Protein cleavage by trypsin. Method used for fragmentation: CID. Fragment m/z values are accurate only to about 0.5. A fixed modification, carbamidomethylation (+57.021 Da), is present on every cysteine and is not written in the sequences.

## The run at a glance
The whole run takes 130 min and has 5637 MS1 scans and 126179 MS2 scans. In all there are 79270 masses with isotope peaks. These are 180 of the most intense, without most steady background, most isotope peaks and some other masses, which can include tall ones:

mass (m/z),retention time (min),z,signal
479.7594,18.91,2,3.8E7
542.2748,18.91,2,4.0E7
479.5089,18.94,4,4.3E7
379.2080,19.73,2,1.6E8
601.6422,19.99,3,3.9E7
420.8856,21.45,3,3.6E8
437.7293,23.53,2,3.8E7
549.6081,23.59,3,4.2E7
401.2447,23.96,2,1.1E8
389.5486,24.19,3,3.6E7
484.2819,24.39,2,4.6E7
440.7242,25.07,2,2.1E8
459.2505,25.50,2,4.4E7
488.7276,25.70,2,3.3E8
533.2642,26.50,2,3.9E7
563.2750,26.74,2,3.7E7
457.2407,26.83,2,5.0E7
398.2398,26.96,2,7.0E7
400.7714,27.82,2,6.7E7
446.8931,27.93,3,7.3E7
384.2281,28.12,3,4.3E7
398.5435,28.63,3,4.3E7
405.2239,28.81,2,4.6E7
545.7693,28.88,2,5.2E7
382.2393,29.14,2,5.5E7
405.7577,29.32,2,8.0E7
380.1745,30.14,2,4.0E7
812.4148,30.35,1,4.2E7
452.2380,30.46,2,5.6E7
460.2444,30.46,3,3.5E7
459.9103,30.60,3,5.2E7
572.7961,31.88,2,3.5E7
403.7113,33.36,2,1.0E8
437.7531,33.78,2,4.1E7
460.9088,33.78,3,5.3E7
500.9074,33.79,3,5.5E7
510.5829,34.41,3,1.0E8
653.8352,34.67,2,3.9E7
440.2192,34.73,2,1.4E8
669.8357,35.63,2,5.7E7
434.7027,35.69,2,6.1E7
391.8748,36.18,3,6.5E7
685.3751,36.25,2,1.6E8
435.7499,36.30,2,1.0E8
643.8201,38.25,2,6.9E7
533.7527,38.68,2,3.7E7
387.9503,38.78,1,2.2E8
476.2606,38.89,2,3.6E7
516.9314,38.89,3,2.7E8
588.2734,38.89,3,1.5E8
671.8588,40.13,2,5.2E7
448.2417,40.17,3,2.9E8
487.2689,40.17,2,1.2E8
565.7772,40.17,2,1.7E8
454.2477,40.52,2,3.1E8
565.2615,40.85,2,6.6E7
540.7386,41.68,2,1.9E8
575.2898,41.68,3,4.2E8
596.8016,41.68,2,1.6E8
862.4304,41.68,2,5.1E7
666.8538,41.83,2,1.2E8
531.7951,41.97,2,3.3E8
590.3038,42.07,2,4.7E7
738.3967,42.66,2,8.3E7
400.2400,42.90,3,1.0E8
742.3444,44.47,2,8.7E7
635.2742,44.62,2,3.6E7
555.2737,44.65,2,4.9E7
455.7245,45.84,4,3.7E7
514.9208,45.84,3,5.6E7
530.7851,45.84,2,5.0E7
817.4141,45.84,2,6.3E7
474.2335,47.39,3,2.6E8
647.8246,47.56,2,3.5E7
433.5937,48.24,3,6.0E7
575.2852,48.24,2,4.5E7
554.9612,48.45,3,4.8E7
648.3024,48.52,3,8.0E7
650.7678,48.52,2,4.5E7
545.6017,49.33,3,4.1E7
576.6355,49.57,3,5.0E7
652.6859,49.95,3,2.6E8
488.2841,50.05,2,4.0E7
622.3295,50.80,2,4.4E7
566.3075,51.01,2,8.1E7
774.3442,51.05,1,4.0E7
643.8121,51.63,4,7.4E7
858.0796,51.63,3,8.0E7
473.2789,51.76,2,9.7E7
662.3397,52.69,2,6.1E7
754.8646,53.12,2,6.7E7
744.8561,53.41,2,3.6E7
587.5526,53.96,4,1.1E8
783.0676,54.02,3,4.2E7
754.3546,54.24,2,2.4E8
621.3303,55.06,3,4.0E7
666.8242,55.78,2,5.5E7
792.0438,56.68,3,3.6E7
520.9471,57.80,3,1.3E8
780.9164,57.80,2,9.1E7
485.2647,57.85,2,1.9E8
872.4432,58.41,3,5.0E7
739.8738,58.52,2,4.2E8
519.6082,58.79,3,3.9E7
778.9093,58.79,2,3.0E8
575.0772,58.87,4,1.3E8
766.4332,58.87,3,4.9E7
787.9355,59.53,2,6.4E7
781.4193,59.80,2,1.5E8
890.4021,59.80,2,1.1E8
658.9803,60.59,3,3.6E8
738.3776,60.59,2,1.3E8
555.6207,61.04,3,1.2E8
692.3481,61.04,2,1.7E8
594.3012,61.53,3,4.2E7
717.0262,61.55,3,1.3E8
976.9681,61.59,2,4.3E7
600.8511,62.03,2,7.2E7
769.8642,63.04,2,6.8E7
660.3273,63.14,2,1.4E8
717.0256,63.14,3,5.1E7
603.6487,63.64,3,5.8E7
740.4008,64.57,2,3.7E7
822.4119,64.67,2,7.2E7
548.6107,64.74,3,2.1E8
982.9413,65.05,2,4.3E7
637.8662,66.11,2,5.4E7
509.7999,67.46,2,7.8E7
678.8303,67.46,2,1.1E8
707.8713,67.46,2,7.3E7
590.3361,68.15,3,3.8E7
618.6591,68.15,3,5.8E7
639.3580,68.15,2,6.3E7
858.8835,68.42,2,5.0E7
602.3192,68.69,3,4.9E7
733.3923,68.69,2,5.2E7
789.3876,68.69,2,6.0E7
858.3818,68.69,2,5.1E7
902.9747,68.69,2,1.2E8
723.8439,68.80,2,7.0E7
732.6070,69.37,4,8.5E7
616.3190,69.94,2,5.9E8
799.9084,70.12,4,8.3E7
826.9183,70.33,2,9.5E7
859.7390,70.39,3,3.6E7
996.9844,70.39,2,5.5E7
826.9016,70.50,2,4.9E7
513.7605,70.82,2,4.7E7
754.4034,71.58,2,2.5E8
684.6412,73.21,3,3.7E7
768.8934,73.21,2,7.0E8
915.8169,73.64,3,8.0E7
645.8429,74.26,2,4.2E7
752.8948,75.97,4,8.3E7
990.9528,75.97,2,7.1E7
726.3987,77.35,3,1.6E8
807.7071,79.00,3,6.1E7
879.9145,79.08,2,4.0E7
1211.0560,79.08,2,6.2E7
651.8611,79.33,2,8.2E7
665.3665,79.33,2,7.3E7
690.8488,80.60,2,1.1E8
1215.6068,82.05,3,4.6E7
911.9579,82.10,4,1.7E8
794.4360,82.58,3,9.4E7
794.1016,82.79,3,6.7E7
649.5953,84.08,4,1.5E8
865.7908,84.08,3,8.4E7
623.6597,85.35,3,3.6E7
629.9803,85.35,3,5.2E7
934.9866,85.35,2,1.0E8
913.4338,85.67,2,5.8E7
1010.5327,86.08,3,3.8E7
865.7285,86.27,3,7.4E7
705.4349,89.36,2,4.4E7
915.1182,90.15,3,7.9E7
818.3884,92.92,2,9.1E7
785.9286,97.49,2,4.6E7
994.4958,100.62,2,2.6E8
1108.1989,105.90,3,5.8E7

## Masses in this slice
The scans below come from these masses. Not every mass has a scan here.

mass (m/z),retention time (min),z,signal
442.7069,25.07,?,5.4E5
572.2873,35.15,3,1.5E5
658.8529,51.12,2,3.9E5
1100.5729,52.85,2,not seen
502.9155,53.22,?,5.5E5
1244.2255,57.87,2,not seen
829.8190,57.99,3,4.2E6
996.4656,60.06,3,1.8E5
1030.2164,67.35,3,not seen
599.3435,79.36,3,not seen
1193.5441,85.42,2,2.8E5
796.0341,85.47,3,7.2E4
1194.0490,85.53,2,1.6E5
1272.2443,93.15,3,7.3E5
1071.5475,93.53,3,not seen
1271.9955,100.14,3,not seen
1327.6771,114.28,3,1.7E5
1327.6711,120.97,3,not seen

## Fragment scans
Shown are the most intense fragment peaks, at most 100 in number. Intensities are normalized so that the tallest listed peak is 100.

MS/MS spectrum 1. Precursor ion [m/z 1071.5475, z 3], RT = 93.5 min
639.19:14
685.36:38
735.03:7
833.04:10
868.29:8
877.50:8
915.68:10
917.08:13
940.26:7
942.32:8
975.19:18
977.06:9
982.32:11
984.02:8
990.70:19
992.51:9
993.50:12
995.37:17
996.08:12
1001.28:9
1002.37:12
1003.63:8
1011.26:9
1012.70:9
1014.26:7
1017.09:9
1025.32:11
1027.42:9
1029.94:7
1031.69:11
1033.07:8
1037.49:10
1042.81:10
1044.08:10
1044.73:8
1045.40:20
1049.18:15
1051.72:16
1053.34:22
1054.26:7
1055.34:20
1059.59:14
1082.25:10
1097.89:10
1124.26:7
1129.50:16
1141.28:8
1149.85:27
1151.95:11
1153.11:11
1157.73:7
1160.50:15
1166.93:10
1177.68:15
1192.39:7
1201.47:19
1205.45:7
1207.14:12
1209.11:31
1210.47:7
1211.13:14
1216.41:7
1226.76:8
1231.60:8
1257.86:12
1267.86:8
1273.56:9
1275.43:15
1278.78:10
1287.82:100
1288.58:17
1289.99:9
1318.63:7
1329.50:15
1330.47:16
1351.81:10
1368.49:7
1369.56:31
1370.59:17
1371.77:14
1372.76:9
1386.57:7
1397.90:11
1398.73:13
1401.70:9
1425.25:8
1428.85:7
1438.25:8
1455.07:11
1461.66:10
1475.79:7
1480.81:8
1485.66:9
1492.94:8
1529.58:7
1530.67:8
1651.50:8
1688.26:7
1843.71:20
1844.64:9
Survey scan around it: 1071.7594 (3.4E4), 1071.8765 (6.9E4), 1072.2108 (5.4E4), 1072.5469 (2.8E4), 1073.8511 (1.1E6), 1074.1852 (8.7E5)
Identified fragments:
* 639.19 = b5
* 685.36 = y14^2
* 942.32 = y19^2
* 1027.42 = y11-NH3
* 1157.73 = y12
* 1287.82 = y25^2
* 1329.50 = b11
* 1351.81 = y26^2
* 1369.56 = y14
* 1370.59 = y14 M+1
* 1425.25 = y27^2
* 1843.71 = b16
* 1844.64 = b16 M+1
Top hit: SIYFQPPSFYVSAQDLPN(+0.98)IENGGVAVLTGK (prob. 55%); else SIYFQPPSFYVSAQDLPNIEN(+0.98)GGVAVLTGK (prob. 30%)

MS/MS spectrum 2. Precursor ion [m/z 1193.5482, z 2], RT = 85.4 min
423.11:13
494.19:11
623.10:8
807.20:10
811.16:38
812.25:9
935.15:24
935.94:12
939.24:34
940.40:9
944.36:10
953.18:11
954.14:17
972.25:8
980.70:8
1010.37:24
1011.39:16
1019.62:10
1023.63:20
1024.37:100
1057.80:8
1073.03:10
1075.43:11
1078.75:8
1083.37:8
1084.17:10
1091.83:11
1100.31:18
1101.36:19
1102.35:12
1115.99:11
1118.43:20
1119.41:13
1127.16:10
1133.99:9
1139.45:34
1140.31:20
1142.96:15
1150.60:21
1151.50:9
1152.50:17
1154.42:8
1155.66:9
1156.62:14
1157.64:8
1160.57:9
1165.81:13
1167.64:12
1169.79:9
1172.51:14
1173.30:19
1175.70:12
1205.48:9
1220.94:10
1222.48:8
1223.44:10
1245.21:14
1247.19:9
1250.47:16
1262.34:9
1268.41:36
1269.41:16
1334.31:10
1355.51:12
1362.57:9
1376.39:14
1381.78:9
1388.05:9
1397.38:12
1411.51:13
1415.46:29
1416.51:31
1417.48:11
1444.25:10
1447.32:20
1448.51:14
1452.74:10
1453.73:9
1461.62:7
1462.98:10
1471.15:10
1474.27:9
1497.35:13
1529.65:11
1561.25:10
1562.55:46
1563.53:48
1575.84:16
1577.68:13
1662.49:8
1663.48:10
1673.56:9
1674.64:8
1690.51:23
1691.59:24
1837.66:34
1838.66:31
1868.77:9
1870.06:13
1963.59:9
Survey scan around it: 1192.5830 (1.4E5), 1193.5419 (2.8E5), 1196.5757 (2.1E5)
Identified fragments:
* 423.11 = y3
* 494.19 = y4
* 623.10 = y5
* 807.20 = b7-NH3
* 811.16 = y7
* 812.25 = y7 M+1
* 939.24 = y8
* 940.40 = y8 M+1
* 953.18 = b8-H2O
* 954.14 = b8-NH3
* 1010.37 = y9
* 1011.39 = y9 M+1
* 1100.31 = b9-H2O
* 1101.36 = b9-NH3
* 1102.35 = b9-NH3 M+1
* 1118.43 = b9
* 1119.41 = b9 M+1
* 1139.45 = y10
* 1140.31 = y10 M+1
* 1247.19 = b10
* 1268.41 = y11
* 1269.41 = y11 M+1
* 1376.39 = b11
* 1415.46 = y12
* 1416.51 = y12 M+1
* 1447.32 = b12
* 1448.51 = b12 M+1
* 1562.55 = y13
* 1563.53 = y13 M+1
* 1662.49 = b14
* 1673.56 = y14-NH3
* 1674.64 = y14-NH3 M+1
* 1690.51 = y14
* 1691.59 = y14 M+1
* 1837.66 = y15
* 1838.66 = y15 M+1
* 1963.59 = b17
Top hit: ENAAYFQFFEEAQSTEAYLK (prob. 99%)

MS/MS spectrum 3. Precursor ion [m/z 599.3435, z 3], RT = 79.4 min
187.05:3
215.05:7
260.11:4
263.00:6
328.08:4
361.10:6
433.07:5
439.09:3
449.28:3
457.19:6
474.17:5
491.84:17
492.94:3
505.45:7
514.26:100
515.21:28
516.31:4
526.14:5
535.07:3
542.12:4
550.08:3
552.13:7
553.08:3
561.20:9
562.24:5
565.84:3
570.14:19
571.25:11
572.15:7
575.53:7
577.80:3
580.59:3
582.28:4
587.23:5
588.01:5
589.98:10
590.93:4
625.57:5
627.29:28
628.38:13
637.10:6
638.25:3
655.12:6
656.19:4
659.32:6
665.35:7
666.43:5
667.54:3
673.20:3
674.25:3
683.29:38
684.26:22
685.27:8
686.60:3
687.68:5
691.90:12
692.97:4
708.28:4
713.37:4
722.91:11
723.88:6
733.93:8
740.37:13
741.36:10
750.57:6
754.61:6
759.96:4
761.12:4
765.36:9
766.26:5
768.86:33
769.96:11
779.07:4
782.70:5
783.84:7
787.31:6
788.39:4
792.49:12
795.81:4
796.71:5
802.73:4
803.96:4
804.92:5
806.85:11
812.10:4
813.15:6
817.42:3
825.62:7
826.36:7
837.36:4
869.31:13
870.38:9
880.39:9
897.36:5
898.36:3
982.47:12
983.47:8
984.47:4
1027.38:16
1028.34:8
Identified fragments: none
Top hit: none found

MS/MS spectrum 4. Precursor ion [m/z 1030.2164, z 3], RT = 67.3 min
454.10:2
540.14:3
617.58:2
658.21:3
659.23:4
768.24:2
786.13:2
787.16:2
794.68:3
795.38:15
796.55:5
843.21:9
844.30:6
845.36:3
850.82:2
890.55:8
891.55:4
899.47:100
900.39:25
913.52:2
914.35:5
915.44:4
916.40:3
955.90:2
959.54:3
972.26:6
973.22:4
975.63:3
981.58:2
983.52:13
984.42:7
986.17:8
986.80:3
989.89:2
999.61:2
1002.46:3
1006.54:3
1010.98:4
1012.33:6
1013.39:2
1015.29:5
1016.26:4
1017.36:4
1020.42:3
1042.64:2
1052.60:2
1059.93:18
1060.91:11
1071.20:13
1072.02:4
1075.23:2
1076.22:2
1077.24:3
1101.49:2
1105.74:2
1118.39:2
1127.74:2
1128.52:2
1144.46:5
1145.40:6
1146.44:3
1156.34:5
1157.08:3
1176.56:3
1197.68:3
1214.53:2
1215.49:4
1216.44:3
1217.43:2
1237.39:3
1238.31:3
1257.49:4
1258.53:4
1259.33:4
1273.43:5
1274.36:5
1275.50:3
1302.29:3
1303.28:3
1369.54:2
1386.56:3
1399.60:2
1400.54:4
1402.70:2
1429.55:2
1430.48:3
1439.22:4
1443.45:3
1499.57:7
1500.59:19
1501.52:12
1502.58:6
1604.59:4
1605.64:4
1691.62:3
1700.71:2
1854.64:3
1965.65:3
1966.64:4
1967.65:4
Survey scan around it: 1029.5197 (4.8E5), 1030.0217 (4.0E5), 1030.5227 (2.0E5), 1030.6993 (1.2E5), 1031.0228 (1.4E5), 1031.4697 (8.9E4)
Identified fragments:
* 787.16 = y15^2
* 986.17 = y19^2
* 1071.20 = y21^2
* 1127.74 = y22^2
* 1156.34 = y23^2
* 1176.56 = y11
* 1197.68 = b12-NH3
* 1302.29 = y25^2
* 1402.70 = y27^2
Top hit: VLASNEYGIGLPAETAEPVKVSEPPLPPGR as its M+1 isotope (prob. 75%); else VLASN(+0.98)EYGIGLPAETAEPVKVSEPPLPPGR (prob. 5%)

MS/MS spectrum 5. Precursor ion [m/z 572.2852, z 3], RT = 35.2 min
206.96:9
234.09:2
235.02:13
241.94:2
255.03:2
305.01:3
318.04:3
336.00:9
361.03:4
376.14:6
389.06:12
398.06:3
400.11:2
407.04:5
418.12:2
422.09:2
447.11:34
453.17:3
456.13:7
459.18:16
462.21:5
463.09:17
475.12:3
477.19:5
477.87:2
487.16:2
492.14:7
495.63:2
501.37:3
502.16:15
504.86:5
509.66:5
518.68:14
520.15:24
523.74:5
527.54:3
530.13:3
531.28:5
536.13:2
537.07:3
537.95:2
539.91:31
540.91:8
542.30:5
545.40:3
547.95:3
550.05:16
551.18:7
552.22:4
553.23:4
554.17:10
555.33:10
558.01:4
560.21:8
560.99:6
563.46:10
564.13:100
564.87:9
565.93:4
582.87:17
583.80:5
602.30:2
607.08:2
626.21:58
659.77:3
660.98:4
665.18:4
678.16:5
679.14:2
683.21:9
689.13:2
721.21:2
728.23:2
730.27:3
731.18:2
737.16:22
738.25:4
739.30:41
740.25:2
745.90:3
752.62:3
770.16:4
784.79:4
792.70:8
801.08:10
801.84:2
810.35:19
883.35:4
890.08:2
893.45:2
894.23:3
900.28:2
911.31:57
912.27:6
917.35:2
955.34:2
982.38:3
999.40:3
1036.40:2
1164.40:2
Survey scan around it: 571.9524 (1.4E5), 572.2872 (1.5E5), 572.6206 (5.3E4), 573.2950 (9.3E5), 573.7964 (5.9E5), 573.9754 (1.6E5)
Identified fragments: none
Top hit: no confident match

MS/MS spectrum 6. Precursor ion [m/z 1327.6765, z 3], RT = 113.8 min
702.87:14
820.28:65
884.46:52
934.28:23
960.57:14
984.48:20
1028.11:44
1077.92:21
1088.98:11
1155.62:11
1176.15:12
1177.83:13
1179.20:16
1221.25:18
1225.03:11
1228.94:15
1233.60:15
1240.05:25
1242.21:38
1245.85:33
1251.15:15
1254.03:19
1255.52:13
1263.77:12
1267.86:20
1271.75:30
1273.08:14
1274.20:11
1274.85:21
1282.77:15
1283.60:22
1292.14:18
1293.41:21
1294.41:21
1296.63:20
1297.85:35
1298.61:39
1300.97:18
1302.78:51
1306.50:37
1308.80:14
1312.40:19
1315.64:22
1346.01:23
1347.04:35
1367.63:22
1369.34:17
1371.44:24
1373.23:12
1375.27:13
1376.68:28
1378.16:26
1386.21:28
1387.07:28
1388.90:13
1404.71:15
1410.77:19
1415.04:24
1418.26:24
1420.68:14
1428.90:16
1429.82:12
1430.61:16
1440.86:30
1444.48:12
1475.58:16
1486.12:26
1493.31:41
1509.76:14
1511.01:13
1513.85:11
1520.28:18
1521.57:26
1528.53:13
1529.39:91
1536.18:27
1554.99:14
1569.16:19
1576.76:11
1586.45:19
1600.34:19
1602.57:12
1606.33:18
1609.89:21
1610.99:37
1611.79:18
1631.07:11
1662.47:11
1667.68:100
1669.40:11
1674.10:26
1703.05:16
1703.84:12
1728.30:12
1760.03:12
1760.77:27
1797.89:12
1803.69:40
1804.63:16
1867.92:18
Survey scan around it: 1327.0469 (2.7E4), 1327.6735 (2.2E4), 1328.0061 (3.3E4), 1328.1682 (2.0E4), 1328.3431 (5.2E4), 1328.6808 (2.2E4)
Identified fragments:
* 820.28 = y16^2
* 884.46 = y17^2
* 934.28 = y18^2
* 984.48 = y19^2
* 1028.11 = y20^2
* 1077.92 = y21^2
* 1177.83 = y23^2
* 1242.21 = y24^2
* 1245.85 = y35^3
* 1298.61 = y25^2
* 1367.63 = b12-H2O
* 1529.39 = y29^2
* 1554.99 = b28^2
* 1610.99 = y30^2
* 1667.68 = y31^2
* 1760.77 = y33^2 or b32^2
* 1803.69 = y34^2
* 1867.92 = y35^2
Top hit: VFQSNANYAENFIQ(+0.98)SIVSTVEPALRQEATLVVGGDGR (prob. 85%)

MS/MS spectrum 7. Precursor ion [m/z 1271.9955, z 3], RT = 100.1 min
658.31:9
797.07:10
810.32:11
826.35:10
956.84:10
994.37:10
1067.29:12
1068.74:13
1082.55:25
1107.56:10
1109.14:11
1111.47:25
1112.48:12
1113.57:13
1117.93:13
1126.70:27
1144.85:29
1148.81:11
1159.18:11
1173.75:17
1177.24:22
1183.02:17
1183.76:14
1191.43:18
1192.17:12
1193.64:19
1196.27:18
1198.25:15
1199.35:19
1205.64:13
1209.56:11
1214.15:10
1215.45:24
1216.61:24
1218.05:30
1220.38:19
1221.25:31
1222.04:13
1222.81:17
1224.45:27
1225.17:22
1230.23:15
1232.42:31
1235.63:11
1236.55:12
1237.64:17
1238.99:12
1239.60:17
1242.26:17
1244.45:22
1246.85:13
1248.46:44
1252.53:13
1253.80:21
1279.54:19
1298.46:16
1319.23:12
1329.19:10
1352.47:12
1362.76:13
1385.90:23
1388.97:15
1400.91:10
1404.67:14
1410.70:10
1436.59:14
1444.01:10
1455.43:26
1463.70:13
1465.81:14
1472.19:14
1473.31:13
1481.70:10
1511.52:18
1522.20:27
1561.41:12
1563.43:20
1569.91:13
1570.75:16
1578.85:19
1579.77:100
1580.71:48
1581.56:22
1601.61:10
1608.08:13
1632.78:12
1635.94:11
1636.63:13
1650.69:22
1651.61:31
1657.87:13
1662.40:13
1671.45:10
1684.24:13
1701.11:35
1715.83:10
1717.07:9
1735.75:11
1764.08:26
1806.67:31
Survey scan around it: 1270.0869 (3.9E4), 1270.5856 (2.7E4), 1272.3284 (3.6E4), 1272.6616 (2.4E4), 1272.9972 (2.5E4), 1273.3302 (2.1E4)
Identified fragments:
* 658.31 = y6
* 1082.55 = b19^2 or b10-H2O
* 1111.47 = y11
* 1112.48 = y11 M+1
* 1117.93 = b20^2
* 1279.54 = y12-H2O
* 1522.20 = b28^2
* 1578.85 = b29^2
* 1579.77 = y15
* 1580.71 = y15 M+1
* 1601.61 = b14
* 1632.78 = y16-H2O
* 1650.69 = y16
* 1657.87 = y31^2
* 1701.11 = b31^2
Top hit: VWVN(+0.98)GNKPGFIQFLGETQFAPGQWAGIVLDEPIGK (prob. 60%); else VWVNGNKPGFIQFLGETQ(+0.98)FAPGQWAGIVLDEPIGK (prob. 5%)

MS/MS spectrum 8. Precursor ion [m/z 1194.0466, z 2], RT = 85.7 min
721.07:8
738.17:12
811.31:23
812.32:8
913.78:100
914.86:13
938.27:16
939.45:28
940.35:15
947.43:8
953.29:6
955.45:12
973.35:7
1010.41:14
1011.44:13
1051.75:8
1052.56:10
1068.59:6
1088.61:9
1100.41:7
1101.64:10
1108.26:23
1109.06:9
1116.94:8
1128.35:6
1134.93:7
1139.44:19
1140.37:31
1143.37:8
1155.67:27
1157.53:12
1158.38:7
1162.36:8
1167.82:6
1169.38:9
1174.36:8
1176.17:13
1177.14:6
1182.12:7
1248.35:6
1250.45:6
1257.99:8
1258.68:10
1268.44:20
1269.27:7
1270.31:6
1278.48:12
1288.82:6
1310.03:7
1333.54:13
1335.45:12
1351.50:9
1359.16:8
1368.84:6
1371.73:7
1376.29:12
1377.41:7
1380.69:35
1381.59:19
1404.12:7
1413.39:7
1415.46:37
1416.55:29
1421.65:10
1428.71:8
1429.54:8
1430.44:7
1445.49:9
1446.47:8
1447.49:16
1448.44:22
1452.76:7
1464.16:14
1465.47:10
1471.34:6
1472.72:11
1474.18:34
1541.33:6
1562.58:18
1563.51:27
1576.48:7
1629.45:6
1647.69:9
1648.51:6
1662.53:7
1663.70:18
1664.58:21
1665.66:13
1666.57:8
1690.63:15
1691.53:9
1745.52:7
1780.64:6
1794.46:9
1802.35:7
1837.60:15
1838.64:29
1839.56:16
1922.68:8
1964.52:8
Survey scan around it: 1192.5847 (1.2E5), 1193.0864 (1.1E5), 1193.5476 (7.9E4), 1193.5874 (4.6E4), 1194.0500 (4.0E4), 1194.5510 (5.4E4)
Identified fragments:
* 811.31 = y7
* 812.32 = y7 M+1
* 939.45 = y8
* 940.35 = y8 M+1
* 953.29 = b8-H2O
* 1010.41 = y9
* 1100.41 = b9-H2O
* 1139.44 = y10
* 1250.45 = y11-H2O
* 1268.44 = y11
* 1269.27 = y11 M+1
* 1376.29 = b11
* 1377.41 = b11 M+1
* 1415.46 = y12
* 1416.55 = y12 M+1
* 1447.49 = b12
* 1562.58 = y13
* 1662.53 = b14
* 1690.63 = y14
* 1691.53 = y14 M+1
* 1745.52 = b15-H2O
* 1837.60 = y15
Top hit: ENAAYFQFFEEAQSTEAYLK as its M+1 isotope (prob. 75%); else EN(+0.98)AAYFQFFEEAQSTEAYLK (prob. 10%)

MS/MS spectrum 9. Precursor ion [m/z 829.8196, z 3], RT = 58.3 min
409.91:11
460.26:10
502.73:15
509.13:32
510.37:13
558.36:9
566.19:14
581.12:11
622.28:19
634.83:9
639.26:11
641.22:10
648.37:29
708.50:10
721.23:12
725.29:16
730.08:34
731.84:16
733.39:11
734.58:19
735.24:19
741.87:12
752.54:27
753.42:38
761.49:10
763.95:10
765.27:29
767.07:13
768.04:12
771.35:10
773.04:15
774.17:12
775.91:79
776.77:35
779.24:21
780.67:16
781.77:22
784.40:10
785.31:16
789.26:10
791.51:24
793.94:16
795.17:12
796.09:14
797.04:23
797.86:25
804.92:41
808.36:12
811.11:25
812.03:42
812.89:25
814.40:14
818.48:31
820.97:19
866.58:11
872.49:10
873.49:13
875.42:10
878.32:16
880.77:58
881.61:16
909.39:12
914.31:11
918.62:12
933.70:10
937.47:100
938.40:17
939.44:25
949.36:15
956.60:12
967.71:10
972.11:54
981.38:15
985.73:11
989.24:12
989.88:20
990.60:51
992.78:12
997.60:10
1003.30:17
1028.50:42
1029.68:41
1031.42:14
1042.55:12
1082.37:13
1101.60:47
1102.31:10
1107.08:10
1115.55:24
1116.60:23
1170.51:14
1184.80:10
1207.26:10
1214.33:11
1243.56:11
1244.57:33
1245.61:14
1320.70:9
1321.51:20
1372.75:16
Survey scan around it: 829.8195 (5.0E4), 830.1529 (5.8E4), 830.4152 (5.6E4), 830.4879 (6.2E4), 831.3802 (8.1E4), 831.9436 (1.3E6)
Identified fragments:
* 509.13 = y4
* 566.19 = b11^2
* 622.28 = y5
* 721.23 = y6
* 730.08 = b14^2
* 765.27 = b7
* 775.91 = y14^2
* 818.48 = y7
* 933.70 = b18^2
* 937.47 = b9
* 938.40 = b9 M+1
* 1028.50 = y9
* 1107.08 = b21^2
* 1115.55 = y10
* 1243.56 = y11
* 1244.57 = b12
* 1245.61 = b12 M+1
* 1372.75 = b13
Top hit: RPIPISTTAPPIQSPLPVIPHQK (prob. 99%)

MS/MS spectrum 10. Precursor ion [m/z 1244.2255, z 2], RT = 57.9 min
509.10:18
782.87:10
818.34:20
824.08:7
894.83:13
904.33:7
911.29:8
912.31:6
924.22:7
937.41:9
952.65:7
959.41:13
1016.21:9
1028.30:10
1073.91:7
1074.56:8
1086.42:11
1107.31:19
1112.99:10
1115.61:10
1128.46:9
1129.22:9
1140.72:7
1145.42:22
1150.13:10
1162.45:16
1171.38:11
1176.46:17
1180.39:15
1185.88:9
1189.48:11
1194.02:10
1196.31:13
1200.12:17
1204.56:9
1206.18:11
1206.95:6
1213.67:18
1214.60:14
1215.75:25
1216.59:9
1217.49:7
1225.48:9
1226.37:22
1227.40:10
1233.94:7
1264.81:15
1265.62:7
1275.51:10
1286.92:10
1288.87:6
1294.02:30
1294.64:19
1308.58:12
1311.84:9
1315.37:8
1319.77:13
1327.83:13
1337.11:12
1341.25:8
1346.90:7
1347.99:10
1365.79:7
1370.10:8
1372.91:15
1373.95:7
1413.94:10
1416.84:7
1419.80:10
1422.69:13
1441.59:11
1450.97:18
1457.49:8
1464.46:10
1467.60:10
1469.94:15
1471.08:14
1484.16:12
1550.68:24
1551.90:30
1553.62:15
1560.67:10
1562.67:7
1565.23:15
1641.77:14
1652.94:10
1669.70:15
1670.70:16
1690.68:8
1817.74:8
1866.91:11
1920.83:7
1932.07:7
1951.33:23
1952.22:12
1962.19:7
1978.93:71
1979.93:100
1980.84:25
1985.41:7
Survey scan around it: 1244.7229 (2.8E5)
Identified fragments:
* 509.10 = y4
* 818.34 = y7
* 937.41 = b9
* 1028.30 = y9
* 1441.59 = b14-H2O
* 1550.68 = y14
* 1641.77 = a16
* 1669.70 = b16
* 1670.70 = b16 M+1
* 1978.93 = b19
* 1979.93 = b19 M+1
Top hit: RPIPISTTAPPVQTPLPVIPHQK (prob. 40%); else RPIPISTTAPPIQSPLPVIPHQK (prob. 30%)

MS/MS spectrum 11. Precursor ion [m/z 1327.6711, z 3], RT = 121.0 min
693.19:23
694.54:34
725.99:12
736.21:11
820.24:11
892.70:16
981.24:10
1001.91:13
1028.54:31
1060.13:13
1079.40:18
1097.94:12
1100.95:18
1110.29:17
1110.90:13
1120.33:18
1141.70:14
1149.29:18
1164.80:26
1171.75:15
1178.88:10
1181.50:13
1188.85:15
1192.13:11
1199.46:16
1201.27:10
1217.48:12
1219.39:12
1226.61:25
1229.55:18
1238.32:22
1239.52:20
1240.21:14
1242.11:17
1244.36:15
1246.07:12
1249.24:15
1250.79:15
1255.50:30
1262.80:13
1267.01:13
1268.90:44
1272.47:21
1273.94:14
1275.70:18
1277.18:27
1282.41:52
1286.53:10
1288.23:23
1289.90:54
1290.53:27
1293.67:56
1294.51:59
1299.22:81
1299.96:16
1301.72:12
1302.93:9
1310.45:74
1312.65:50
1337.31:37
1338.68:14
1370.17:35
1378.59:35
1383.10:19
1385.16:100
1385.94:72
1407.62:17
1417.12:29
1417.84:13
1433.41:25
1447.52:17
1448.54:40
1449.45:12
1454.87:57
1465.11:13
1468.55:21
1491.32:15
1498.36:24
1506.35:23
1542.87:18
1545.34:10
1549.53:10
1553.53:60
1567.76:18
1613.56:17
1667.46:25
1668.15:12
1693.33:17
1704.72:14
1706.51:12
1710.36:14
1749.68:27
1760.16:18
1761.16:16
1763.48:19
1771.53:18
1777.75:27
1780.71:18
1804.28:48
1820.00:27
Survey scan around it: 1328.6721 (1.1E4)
Identified fragments: none
Top hit: no confident match

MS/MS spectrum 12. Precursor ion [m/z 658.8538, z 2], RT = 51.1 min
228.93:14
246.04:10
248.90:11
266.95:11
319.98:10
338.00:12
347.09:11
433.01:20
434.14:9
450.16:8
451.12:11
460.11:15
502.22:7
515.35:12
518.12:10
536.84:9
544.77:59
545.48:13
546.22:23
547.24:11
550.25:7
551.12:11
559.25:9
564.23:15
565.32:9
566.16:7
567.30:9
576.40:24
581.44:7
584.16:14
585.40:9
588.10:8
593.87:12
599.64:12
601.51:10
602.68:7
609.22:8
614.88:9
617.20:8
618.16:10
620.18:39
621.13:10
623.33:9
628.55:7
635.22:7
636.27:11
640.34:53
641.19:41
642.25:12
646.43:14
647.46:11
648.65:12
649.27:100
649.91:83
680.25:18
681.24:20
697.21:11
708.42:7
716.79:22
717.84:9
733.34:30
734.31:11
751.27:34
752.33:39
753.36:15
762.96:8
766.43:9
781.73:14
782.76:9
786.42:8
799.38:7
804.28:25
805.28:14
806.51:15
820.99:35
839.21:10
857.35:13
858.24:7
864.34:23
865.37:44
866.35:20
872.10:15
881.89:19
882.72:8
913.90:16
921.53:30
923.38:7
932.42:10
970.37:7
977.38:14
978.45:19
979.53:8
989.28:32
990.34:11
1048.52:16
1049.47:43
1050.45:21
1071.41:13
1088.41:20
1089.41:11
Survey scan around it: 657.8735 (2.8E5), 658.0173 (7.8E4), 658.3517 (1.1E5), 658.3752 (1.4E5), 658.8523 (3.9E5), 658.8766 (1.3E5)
Identified fragments:
* 228.93 = b2
* 246.04 = y2
* 347.09 = y3
* 460.11 = y4
* 544.77 = y10^2
* 584.16 = b6
* 609.22 = y11^2
* 620.18 = y5
* 621.13 = y5 M+1
* 649.91 = precursor-H2O^2
* 680.25 = b7-NH3
* 697.21 = b7
* 733.34 = y6
* 734.31 = y6 M+1
* 804.28 = y7
* 805.28 = y7 M+1
* 857.35 = b8
* 858.24 = b8 M+1
* 932.42 = y8
* 970.37 = b9
* 989.28 = y9
* 990.34 = y9 M+1
* 1071.41 = b10
* 1088.41 = y10
* 1089.41 = y10 M+1
Top hit: VEVGQALCLTAR (prob. 99%)

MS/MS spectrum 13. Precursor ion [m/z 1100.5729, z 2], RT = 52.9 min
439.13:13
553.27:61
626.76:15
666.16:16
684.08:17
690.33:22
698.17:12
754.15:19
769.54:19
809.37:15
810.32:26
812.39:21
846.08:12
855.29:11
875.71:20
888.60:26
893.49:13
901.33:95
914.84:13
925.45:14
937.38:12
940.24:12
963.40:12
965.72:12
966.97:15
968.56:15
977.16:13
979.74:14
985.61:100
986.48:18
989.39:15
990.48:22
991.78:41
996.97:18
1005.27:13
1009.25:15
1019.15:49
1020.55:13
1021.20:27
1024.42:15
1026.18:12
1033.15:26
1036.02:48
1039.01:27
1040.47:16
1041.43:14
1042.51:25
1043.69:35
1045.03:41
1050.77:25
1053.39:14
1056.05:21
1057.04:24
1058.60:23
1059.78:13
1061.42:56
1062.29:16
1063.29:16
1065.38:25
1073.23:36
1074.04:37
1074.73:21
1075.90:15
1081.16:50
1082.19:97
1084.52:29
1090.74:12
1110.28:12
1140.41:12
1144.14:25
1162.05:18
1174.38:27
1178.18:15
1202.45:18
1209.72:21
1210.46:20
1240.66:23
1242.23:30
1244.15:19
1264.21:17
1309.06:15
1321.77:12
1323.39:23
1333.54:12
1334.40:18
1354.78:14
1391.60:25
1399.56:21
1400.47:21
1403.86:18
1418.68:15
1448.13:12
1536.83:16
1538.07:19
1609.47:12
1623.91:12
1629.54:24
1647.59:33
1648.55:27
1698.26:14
Identified fragments:
* 439.13 = y4-NH3
* 553.27 = y5
* 666.16 = y6
* 809.37 = b8 or y16^2
* 893.49 = y8
* 901.33 = y18^2
* 937.38 = b10
* 985.61 = y20^2
* 990.48 = y9
* 1036.02 = y21^2
* 1061.42 = y10
* 1062.29 = y10 M+1
* 1210.46 = b13
* 1334.40 = y13
* 1391.60 = y14
* 1647.59 = b17
* 1648.55 = b17 M+1
Top hit: ETPAPSPEGATTAPVQIPPSPR (prob. 90%)

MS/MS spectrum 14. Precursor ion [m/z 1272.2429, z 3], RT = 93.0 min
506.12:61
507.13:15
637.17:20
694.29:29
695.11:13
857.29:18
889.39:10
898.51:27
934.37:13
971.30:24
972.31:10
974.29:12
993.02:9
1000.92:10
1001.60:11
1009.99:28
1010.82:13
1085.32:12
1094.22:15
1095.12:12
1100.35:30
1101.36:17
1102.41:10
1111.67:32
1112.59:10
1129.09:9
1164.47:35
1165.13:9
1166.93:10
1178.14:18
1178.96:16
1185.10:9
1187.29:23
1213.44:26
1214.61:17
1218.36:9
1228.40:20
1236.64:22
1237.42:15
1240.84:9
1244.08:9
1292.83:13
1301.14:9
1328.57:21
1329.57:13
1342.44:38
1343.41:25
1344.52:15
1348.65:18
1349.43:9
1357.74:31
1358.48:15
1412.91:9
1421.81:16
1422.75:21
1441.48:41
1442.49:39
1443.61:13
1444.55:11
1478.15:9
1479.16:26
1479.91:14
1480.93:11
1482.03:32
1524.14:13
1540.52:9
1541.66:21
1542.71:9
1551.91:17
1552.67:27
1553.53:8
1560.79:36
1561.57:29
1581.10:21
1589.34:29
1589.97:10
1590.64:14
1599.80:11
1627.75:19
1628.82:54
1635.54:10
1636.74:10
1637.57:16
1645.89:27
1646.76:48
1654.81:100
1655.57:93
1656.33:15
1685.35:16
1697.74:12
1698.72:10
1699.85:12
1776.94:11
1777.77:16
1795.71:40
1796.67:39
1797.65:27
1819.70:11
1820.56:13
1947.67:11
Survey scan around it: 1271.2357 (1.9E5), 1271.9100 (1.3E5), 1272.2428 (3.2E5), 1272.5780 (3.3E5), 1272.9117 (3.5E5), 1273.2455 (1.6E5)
Identified fragments:
* 506.12 = y4
* 507.13 = y4 M+1
* 637.17 = y5
* 694.29 = y6
* 695.11 = y6 M+1
* 857.29 = y7
* 898.51 = y16^2
* 934.37 = y17^2
* 971.30 = y8
* 972.31 = y8 M+1
* 974.29 = b9 or b17^2
* 1000.92 = b18-H2O^2
* 1009.99 = b18^2
* 1100.35 = y9
* 1101.36 = y9 M+1
* 1213.44 = y10
* 1214.61 = y10 M+1
* 1236.64 = b23^2
* 1301.14 = b24^2
* 1328.57 = y23^2
* 1342.44 = y11
* 1343.41 = y11 M+1
* 1348.65 = b25-H2O^2
* 1357.74 = b25^2
* 1441.48 = y12
* 1442.49 = y12 M+1
* 1478.15 = y26^2
* 1479.16 = b27^2
* 1540.52 = y13
* 1560.79 = b28^2
* 1589.34 = b29^2
* 1599.80 = y28^2
* 1627.75 = y14
* 1654.81 = b30^2
* 1698.72 = y15
* 1699.85 = y15 M+1
* 1776.94 = b32^2
* 1777.77 = y31^2 or y16-H2O
* 1795.71 = y16
* 1796.67 = y16 M+1
* 1819.70 = b16
* 1820.56 = b16 M+1
* 1947.67 = b17
Top hit: GSDWLGDQDAIHYMTEQAPASVVELENYGMPFSR as its M+1 isotope (prob. 90%)

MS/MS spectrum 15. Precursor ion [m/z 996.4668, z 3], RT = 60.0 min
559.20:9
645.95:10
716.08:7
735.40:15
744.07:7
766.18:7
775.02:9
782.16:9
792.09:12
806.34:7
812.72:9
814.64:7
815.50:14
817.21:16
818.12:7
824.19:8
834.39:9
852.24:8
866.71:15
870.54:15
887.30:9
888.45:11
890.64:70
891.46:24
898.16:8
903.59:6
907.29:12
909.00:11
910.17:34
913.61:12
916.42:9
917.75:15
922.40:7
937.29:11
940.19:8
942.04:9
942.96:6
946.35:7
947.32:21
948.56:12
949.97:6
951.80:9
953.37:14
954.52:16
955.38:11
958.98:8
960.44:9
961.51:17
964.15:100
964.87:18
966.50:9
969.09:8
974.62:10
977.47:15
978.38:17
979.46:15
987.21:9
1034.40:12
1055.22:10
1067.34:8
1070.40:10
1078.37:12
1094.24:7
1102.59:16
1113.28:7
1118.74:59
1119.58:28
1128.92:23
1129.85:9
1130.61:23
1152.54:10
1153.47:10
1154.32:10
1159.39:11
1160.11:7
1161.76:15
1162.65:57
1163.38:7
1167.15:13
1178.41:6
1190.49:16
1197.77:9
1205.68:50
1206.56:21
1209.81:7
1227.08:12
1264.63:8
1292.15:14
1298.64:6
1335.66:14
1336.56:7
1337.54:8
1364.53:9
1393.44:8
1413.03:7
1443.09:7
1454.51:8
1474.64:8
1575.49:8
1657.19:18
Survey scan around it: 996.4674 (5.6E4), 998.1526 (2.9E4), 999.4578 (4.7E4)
Identified fragments:
* 559.20 = b6-H2O
* 735.40 = y14^2
* 792.09 = y15^2
* 806.34 = y7-NH3
* 890.64 = y25^3
* 898.16 = y17^2
* 910.17 = y26^3
* 1070.40 = y20^2
* 1118.74 = y21^2
* 1190.49 = b24^2
* 1205.68 = y23^2
* 1335.66 = y25^2
* 1337.54 = y12-H2O
* 1364.53 = y26^2
Top hit: AGMGPYSSPSEQVLLGGPNHLASEEESSR as its M+1 isotope (prob. 90%)

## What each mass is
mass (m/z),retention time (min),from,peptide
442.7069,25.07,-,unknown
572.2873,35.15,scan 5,unknown
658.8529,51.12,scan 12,VEVGQALCLTAR
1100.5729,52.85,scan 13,ETPAPSPEGATTAPVQIPPSPR
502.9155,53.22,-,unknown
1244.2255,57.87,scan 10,RPIPISTTAPPVQTPLPVIPHQK (only a guess)
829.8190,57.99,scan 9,RPIPISTTAPPIQSPLPVIPHQK
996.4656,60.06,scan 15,AGMGPYSSPSEQVLLGGPNHLASEEESSR as its M+1 isotope
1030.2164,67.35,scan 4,VLASNEYGIGLPAETAEPVKVSEPPLPPGR as its M+1 isotope (uncertain)
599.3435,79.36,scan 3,unknown
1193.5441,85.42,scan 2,ENAAYFQFFEEAQSTEAYLK
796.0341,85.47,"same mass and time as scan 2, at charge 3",ENAAYFQFFEEAQSTEAYLK
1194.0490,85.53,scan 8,ENAAYFQFFEEAQSTEAYLK as its M+1 isotope (uncertain)
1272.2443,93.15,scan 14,GSDWLGDQDAIHYMTEQAPASVVELENYGMPFSR as its M+1 isotope
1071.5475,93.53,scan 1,SIYFQPPSFYVSAQDLPN(+0.98)IENGGVAVLTGK (site uncertain)
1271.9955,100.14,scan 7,VWVN(+0.98)GNKPGFIQFLGETQFAPGQWAGIVLDEPIGK (uncertain)
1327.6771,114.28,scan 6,VFQSNANYAENFIQ(+0.98)SIVSTVEPALRQEATLVVGGDGR
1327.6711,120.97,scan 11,unknown